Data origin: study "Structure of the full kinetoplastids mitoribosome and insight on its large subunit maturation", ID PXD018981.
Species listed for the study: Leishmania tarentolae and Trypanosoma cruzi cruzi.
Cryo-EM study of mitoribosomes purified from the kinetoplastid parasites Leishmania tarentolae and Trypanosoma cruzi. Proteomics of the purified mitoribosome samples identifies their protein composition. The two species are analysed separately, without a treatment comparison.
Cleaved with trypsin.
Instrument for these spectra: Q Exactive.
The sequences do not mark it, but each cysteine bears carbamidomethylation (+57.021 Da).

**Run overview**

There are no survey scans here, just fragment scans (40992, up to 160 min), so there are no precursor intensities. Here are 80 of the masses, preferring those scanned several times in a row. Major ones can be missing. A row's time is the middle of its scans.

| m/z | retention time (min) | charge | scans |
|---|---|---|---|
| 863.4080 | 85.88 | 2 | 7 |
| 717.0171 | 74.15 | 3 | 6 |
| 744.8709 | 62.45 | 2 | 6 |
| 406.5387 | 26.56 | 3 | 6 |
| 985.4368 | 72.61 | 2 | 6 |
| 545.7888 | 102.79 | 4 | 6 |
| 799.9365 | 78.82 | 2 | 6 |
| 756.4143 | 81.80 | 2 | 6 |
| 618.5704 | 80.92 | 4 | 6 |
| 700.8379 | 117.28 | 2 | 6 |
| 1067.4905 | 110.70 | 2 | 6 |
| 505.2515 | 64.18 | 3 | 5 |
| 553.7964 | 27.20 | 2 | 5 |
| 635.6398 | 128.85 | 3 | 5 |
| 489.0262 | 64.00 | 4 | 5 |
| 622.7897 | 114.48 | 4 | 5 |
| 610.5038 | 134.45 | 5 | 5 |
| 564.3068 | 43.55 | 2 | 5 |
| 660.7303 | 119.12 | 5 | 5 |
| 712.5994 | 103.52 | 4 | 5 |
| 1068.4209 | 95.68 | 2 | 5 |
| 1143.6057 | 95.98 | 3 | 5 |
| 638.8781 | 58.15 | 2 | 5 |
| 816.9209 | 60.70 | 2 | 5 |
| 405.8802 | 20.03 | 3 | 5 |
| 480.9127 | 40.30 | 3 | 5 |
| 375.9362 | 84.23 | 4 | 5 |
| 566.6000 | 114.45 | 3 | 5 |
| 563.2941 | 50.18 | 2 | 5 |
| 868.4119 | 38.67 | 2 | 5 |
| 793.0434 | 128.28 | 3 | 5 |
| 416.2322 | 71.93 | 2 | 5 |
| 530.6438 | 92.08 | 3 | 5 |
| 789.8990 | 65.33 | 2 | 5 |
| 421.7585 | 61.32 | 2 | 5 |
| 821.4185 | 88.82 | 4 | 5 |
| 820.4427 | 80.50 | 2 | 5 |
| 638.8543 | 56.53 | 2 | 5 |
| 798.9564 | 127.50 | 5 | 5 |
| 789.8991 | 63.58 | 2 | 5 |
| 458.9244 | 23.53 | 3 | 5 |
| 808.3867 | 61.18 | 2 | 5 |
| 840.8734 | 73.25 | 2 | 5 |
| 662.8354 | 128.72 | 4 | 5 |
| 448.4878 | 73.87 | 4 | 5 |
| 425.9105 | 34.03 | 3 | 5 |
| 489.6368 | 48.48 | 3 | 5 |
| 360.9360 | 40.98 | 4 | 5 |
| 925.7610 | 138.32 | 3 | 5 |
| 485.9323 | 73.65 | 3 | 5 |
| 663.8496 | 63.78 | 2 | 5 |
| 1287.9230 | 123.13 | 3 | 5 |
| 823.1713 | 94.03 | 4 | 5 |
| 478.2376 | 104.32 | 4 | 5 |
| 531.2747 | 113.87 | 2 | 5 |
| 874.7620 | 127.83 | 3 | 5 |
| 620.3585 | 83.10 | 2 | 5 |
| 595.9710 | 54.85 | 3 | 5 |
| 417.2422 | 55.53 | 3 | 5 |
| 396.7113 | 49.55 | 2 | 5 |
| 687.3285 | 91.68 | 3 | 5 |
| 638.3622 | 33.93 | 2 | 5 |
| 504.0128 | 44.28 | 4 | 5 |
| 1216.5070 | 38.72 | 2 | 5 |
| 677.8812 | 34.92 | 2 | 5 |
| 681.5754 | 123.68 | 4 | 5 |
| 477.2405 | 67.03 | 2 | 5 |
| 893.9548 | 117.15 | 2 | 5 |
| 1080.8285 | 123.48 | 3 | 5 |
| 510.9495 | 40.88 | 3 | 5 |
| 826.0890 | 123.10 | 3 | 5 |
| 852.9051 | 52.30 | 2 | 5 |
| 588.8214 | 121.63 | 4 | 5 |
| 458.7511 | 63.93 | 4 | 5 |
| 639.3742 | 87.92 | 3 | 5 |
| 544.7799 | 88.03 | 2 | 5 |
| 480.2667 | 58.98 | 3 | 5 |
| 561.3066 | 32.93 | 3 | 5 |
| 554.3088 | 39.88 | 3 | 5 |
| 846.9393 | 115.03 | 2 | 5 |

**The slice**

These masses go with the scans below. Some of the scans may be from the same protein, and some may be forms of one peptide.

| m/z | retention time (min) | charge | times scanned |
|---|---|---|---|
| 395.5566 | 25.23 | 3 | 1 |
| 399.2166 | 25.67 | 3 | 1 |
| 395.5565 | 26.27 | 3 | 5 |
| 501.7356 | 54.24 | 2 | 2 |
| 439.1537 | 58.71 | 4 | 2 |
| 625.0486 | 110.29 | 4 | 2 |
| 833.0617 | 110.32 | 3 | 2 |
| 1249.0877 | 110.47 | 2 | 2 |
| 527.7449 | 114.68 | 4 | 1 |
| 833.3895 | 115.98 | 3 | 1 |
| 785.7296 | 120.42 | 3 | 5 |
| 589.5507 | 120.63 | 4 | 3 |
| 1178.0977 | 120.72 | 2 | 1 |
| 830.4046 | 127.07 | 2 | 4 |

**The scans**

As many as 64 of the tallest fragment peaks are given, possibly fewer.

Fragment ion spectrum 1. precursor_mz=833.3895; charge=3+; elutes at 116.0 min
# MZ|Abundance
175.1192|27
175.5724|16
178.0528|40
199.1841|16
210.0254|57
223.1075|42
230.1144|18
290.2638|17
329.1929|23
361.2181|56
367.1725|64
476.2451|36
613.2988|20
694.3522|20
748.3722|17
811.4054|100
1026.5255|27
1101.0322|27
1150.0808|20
Potential peptides:
  TQHVLDWMNYDGNLPTHN[Deamidated]SVR, probable
Peak assignments:
175.12  y1
230.11  b2
361.22  y3
367.17  b3
476.25  y4
613.30  y5
694.35  b6
811.41  y7

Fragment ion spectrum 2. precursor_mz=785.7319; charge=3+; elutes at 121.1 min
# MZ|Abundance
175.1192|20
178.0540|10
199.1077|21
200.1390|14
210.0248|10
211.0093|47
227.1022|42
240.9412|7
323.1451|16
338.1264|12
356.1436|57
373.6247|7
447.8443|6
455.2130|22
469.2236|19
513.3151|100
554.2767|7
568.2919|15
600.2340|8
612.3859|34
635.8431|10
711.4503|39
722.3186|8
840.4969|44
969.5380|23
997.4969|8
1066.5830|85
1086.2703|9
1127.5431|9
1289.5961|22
Potential peptides:
  MSHLVKWDYEPEEVVPQLR, confident
Peak assignments:
175.12  y1
199.11  internal EP-CO
227.10  internal EP
338.13  b3-H2O
356.14  b3
455.21  internal PEEV
469.22  b4
513.32  y4
568.29  b5
612.39  y5
711.45  y6
840.50  y7
969.54  y8
997.50  b8
1066.58  y9
1289.60  b10

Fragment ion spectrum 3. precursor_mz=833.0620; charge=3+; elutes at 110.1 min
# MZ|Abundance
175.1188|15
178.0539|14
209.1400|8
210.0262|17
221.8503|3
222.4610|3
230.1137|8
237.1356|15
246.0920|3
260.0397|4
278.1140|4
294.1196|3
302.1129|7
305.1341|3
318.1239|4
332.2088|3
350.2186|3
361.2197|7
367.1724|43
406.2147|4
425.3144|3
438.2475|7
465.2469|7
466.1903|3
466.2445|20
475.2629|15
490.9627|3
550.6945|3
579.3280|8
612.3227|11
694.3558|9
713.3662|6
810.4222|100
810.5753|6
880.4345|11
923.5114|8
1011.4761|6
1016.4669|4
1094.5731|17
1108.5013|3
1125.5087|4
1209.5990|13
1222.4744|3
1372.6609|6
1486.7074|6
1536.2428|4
Relative to scan 1, the neutral mass is about 0.98 Da lighter. Shared peaks include that scan's b2, b3, b6, y1 and y3. Shifted by that mass: scan 1's y4 to 475.26, y5 to 612.32, y7 to 810.42.
Potential peptides:
  TQHVLDWMNYDGNLPTHNSVR, confident
Peak assignments:
175.12  y1
209.14  internal HV-CO
230.11  b2
237.14  internal HV
246.09  internal MN
278.11  internal NY
302.11  internal DW
350.22  internal HVL
361.22  y3
367.17  b3
438.25  a4
465.25  internal HVLD
466.24  b4
475.26  y4
579.33  b5
612.32  y5
694.36  b6
713.37  y6
810.42  y7
880.43  b7
923.51  y8
1011.48  b8
1016.47  y17++
1094.57  y10
1108.50  b9-NH3
1125.51  b9
1209.60  y11
1372.66  y12
1486.71  y13

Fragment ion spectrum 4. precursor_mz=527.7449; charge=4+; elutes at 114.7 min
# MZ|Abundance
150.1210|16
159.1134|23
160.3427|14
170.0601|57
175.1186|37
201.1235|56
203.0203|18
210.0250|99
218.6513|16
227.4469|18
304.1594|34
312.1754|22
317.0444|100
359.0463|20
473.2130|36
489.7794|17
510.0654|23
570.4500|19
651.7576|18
Potential peptides: unknown

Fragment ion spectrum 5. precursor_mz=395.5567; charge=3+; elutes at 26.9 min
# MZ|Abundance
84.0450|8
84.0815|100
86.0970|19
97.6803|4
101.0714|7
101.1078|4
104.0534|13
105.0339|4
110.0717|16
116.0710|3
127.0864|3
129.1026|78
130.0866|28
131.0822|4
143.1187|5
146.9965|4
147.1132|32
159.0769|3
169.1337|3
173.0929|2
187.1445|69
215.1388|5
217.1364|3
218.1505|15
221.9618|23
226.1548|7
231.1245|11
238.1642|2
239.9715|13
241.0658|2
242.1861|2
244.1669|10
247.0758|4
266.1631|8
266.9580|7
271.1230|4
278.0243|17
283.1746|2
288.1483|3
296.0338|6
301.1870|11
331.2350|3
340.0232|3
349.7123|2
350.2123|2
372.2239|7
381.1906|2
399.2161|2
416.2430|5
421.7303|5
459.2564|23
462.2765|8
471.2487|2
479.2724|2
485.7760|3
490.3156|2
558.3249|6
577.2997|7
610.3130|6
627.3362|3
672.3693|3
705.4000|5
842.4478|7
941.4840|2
Potential peptides:
  MRKPNVSAGPK, confident
Peak assignments:
84.08  imm(K-NH3)
101.11  imm(K)
104.05  imm(M)
129.10  y1-H2O
130.09  y1-NH3
147.11  y1
226.15  y2-H2O
244.17  y2
271.12  b2-NH3
283.17  y3-H2O
288.15  b2
301.19  y3
372.22  y4
399.22  b3-NH3
416.24  b3
459.26  y5
471.25  b9++
558.32  y6
610.31  b5-NH3
627.34  b5
672.37  y7
941.48  b9
Apparently also in the isolation window: TLKHKDMLAK/3 at m/z 395.57, with b2 215.14, y2 218.15, y3 331.24, y4 462.28, y5 577.30, y6 705.40

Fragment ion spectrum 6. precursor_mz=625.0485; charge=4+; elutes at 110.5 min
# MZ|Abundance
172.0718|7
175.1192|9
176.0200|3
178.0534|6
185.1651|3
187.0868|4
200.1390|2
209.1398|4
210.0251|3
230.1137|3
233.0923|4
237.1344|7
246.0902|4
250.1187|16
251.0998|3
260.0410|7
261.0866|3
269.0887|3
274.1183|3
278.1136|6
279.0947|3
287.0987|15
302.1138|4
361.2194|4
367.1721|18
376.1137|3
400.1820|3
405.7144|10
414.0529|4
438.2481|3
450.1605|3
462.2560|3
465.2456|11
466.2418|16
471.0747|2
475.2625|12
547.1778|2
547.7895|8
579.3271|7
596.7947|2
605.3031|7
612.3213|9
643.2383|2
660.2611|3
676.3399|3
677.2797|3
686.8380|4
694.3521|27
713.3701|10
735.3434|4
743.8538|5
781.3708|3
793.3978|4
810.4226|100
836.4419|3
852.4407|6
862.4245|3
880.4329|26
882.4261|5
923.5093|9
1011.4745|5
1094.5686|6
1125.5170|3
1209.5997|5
The same neutral mass as scan 3, at another charge and at about the same time. The peaks in common include that scan's y3, y4, y5, y6, y7, y8, y10 and y11.
Potential peptides:
  TQHVLDWMNYDGNLPTHNSVR, confident
Peak assignments:
172.07  internal GN
175.12  y1
209.14  internal HV-CO
230.11  b2
237.13  internal HV
246.09  internal MN
250.12  internal NY-CO
274.12  internal DW-CO
278.11  internal NY
287.10  internal DGN
302.11  internal DW
361.22  y3
367.17  b3
400.18  internal DGNL
405.71  y7++
438.25  a4
450.16  internal NYDG
462.26  y8++
465.25  internal HVLD
466.24  b4
475.26  y4
547.79  y10++
579.33  b5
596.79  y11-NH3++
605.30  y11++
612.32  y5
676.34  b6-H2O
686.84  y12++
694.35  b6
713.37  y6
735.34  y13-NH3++
743.85  y13++
793.40  y7-NH3
810.42  y7
852.44  a7
862.42  b7-H2O
880.43  b7
923.51  y8
1011.47  b8
1094.57  y10
1125.52  b9
1209.60  y11

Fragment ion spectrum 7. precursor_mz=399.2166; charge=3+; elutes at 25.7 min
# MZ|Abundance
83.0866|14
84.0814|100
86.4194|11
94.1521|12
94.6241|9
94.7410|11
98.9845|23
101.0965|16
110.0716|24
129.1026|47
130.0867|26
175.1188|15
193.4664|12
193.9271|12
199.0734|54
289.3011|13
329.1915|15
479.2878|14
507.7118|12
Potential peptides: no confident match

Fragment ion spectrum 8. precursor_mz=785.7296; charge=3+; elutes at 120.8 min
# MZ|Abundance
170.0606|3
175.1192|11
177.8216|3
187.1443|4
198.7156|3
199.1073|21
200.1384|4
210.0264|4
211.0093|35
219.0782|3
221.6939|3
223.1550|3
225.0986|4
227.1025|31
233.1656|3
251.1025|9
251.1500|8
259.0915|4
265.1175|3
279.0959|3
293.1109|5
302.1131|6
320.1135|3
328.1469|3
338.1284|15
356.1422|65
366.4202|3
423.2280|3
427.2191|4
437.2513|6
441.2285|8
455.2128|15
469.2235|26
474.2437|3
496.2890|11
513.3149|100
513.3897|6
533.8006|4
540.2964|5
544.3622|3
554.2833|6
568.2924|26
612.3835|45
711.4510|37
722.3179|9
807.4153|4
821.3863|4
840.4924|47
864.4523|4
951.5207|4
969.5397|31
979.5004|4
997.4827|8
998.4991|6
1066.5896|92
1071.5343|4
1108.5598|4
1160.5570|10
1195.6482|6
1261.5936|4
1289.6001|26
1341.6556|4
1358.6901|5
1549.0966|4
Same precursor as scan 2 and at about the same time. The peaks in common include scan 2's b10, y1, y4, y5, y6, y7, y8 and y9.
Potential peptides:
  MSHLVKWDYEPEEVVPQLR, confident
Peak assignments:
175.12  y1
199.11  internal EP-CO
219.08  b2
223.16  internal HL-CO
225.10  internal SH
227.10  internal EP
251.10  internal DY-CO
251.15  internal HL
259.09  internal EE
265.12  internal YE-CO
279.10  internal DY
293.11  internal YE
302.11  internal WD
328.15  a3
338.13  b3-H2O
356.14  b3
437.25  internal SHLV
441.23  a4
455.21  internal PEEV
469.22  b4
496.29  y4-NH3
513.31  y4
533.80  y9++
540.30  a5
554.28  internal PEEVV
568.29  b5
612.38  y5
711.45  y6
840.49  y7
864.45  b7-H2O
951.52  y8-H2O
969.54  y8
1066.59  y9
1160.56  b9
1289.60  b10
1358.69  y11

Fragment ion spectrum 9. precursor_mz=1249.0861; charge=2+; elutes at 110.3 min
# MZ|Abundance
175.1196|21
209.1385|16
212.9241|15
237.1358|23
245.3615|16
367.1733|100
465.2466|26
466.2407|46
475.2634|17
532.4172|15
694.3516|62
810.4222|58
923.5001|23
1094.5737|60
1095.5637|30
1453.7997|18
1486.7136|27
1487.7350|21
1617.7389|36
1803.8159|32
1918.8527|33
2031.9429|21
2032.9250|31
Same neutral mass as scan 3, in a different charge state and at about the same time. Shared peaks include that scan's b4, b6, y1, y4, y7, y8, y10 and y13.
Potential peptides:
  TQHVLDWMNYDGNLPTHNSVR, confident
Peak assignments:
175.12  y1
209.14  internal HV-CO
237.14  internal HV
367.17  b3
465.25  internal HVLD
466.24  b4
475.26  y4
694.35  b6
810.42  y7
923.50  y8
1094.57  y10
1486.71  y13
1617.74  y14
1803.82  y15
1918.85  y16
2031.94  y17

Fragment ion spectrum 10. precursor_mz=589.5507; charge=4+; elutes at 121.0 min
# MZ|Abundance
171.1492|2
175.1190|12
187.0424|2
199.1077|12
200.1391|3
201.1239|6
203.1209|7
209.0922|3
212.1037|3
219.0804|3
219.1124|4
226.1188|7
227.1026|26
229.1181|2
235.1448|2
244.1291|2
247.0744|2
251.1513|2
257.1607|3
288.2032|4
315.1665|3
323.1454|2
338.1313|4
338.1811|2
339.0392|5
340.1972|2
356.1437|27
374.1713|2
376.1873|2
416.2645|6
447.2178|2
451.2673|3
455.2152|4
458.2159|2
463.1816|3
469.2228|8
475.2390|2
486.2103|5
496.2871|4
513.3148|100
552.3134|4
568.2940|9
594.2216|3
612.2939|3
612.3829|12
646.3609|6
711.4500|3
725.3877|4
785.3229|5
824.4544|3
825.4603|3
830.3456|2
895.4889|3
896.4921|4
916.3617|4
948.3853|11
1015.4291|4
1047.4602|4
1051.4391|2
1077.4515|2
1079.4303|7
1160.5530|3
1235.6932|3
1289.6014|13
The same neutral mass as scan 2, at another charge and at about the same time. Shared peaks include that scan's b3, b4, b5, b10, y1, y4, y5 and y6.
Potential peptides:
  MSHLVKWDYEPEEVVPQLR, confident
Peak assignments:
175.12  y1
199.11  internal EP-CO
201.12  internal EV-CO
209.09  internal EP-H2O
219.08  b2
226.12  internal PQ
227.10  internal EP
229.12  internal EV
251.15  internal HL
257.16  y4++
288.20  y2
338.13  b3-H2O
338.18  internal SHL
356.14  b3
416.26  y3
455.22  internal PEEV
469.22  b4
496.29  y4-NH3
513.31  y4
568.29  b5
594.22  internal WDYE
612.38  y5
711.45  y6
1160.55  b9
1289.60  b10
Apparently also in the isolation window: AKDIFAVPEFPNKAVLHNWR/4 at m/z 588.82, with b2 200.14, b3 315.17, y3 475.24, b6 646.36, y5 725.39, y6 824.45, y7 895.49

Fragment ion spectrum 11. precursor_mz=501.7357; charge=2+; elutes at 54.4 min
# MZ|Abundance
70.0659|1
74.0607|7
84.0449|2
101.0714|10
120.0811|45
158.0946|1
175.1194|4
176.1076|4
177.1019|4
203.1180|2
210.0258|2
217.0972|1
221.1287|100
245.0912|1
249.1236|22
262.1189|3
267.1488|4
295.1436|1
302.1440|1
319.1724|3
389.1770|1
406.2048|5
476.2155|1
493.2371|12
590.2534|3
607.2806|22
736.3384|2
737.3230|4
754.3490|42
Potential peptides:
  TFFNSSGSR, confident
Peak assignments:
74.06  a1
120.08  imm(F)
158.09  y1-NH3
175.12  y1
221.13  a2
249.12  b2
262.12  internal FN
267.15  internal FF-CO
295.14  internal FF
302.14  y3-NH3
319.17  y3
389.18  y4-NH3
406.20  y4
476.22  y5-NH3
493.24  y5
590.25  y6-NH3
607.28  y6
736.34  y7-H2O
737.32  y7-NH3
754.35  y7

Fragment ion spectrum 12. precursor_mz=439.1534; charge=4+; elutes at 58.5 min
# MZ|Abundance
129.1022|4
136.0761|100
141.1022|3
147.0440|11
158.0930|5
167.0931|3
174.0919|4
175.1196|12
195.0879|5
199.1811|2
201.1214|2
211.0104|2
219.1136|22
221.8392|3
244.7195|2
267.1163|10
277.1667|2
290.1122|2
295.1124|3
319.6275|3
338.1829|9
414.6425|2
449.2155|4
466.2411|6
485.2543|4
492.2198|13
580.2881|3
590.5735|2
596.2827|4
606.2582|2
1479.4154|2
Potential peptides: not identified

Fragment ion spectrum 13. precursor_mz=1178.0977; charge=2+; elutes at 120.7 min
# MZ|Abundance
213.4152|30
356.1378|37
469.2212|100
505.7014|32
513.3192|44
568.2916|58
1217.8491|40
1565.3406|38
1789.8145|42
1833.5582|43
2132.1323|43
Same neutral mass as scan 2, at another charge and at about the same time. Recurring here: that scan's b3, b4, b5 and y4.
Potential peptides:
  MSHLVKWDYEPEEVVPQLR, possible
Peak assignments:
356.14  b3
469.22  b4
513.32  y4
568.29  b5

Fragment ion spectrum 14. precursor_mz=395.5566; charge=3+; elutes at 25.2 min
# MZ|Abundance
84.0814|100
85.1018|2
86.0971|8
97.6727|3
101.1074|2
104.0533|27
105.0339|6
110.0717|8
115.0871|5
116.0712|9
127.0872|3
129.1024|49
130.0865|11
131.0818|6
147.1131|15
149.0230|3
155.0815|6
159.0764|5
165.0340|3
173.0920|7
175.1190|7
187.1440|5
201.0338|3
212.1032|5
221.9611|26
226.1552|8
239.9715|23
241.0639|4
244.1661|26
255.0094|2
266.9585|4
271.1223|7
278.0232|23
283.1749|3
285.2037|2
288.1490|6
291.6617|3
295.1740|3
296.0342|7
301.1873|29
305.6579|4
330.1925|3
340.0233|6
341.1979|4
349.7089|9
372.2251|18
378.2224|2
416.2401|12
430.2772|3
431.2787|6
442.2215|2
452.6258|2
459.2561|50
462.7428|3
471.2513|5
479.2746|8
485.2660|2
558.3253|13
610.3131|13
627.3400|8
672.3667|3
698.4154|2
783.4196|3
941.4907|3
The same precursor as scan 5, but 2 min earlier. The peaks in common include scan 5's b9++, y1, y2, y3, y4, y5, y6 and y7.
Potential peptides:
  MRKPNVSAGPK, confident
Peak assignments:
84.08  imm(K-NH3)
101.11  imm(K)
104.05  imm(M)
129.10  y1-H2O
130.09  y1-NH3
147.11  y1
226.16  y2-H2O
244.17  y2
271.12  b2-NH3
283.17  y3-H2O
288.15  b2
301.19  y3
305.66  b5-NH3++
372.23  y4
416.24  b3
459.26  y5
462.74  b9-NH3++
471.25  b9++
558.33  y6
610.31  b5-NH3
627.34  b5
672.37  y7
941.49  b9

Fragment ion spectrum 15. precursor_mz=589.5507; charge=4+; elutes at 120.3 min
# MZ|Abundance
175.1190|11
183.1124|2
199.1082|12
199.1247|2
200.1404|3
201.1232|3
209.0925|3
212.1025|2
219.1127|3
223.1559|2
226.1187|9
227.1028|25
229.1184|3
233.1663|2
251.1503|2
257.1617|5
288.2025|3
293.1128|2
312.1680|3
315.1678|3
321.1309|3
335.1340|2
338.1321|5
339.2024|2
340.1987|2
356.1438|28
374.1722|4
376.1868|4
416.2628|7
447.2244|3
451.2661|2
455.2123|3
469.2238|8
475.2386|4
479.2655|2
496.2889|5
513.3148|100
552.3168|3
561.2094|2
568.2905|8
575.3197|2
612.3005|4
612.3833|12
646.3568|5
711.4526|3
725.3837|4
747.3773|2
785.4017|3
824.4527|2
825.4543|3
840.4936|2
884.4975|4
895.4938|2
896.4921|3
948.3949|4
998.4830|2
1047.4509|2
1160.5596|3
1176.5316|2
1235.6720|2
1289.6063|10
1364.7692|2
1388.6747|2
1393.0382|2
The same precursor as scan 10. Shared peaks include that scan's b10, y1, y2, y3, y4, y4++, y5 and y6.
Potential peptides:
  MSHLVKWDYEPEEVVPQLR, confident
Peak assignments:
175.12  y1
199.11  internal EP-CO
201.12  internal EV-CO
209.09  internal EP-H2O
223.16  internal HL-CO
226.12  internal PQ
227.10  internal EP
229.12  internal EV
251.15  internal HL
257.16  y4++
288.20  y2
293.11  internal YE
338.13  b3-H2O
339.20  internal PQL
356.14  b3
416.26  y3
455.21  internal PEEV
469.22  b4
496.29  y4-NH3
513.31  y4
568.29  b5
612.38  y5
711.45  y6
840.49  y7
1160.56  b9
1289.61  b10
Apparently also in the isolation window: AKDIFAVPEFPNKAVLHNWR/4 at m/z 588.82, with b2 200.14, b3 315.17, y3 475.24, b5 575.32, y4 612.30, b6 646.36, y5 725.38, y6 824.45, y7 895.49

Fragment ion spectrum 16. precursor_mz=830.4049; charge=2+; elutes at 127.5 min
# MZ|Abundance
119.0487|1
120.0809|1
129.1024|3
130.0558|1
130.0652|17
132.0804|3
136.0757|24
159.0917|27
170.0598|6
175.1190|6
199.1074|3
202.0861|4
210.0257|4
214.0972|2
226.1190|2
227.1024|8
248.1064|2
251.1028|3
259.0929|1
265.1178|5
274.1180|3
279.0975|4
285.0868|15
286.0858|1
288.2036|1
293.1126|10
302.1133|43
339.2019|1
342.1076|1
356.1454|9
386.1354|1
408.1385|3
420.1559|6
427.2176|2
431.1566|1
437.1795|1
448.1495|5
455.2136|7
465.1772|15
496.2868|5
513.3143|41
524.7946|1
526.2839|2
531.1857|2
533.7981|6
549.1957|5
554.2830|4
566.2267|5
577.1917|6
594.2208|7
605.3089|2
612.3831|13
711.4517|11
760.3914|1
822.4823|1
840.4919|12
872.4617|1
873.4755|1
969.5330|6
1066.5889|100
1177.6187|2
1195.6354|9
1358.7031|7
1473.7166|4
Relative to scan 8, the neutral mass is about 695.37 Da lighter. Recurring here: that scan's y4, y5, y6, y7, y8, y9, y9++ and y11. Moved by the same mass: that scan's b9 to 465.18 (b3 here), b10 to 594.22 (b4 here).
Potential peptides:
  WDYEPEEVVPQLR, confident
Peak assignments:
136.08  imm(Y)
159.09  imm(W)
175.12  y1
199.11  internal EP-CO
226.12  internal PQ
227.10  internal EP
251.10  internal DY-CO
259.09  internal EE
265.12  internal YE-CO
274.12  a2
279.10  internal DY
288.20  y2
293.11  internal YE
302.11  b2
339.20  internal PQL
356.15  internal EPE
408.14  internal DYE
437.18  a3
455.21  internal PEEV
465.18  b3
496.29  y4-NH3
513.31  y4
524.79  y9-H2O++
533.80  y9++
554.28  internal PEEVV
566.23  a4
594.22  b4
612.38  y5
711.45  y6
822.48  y7-H2O
840.49  y7
969.53  y8
1066.59  y9
1177.62  y10-H2O
1195.64  y10
1358.70  y11
1473.72  y12

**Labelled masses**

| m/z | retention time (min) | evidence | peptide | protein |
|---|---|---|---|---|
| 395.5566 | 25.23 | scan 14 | MRKPNVSAGPK | Uncharacterized protein (A0A640KV11) |
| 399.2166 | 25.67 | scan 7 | no label | - |
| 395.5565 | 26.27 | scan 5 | MRKPNVSAGPK | Uncharacterized protein (A0A640KV11) |
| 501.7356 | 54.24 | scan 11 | TFFNSSGSR | Uncharacterized protein (A0A640KV11) |
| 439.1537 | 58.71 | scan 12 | no label | - |
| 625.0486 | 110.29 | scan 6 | TQHVLDWMNYDGNLPTHNSVR | Uncharacterized protein (A0A640KV11) |
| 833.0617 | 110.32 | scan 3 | TQHVLDWMNYDGNLPTHNSVR | Uncharacterized protein (A0A640KV11) |
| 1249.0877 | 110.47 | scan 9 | TQHVLDWMNYDGNLPTHNSVR | Uncharacterized protein (A0A640KV11) |
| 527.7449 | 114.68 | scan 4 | no label | - |
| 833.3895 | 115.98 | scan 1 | TQHVLDWMNYDGNLPTHN[Deamidated]SVR | Uncharacterized protein (A0A640KV11) |
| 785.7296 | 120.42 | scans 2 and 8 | MSHLVKWDYEPEEVVPQLR | Uncharacterized protein (A0A640KV11) |
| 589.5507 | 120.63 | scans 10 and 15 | MSHLVKWDYEPEEVVPQLR | Uncharacterized protein (A0A640KV11) |
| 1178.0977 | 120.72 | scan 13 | MSHLVKWDYEPEEVVPQLR (uncertain) | Uncharacterized protein (A0A640KV11), if the peptide is right |
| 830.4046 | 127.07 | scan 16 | WDYEPEEVVPQLR | Uncharacterized protein (A0A640KV11) |

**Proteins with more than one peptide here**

- Scans 1, 2, 3, 5, 6, 8, 9, 10, 11, 14, 15 and 16: 5 peptides of Uncharacterized protein (LtaPh_3629800, A0A640KV11). These scans cover residues 260-278, 281-301 and 311-330 of its 346 residues. Scan 13 may belong here too.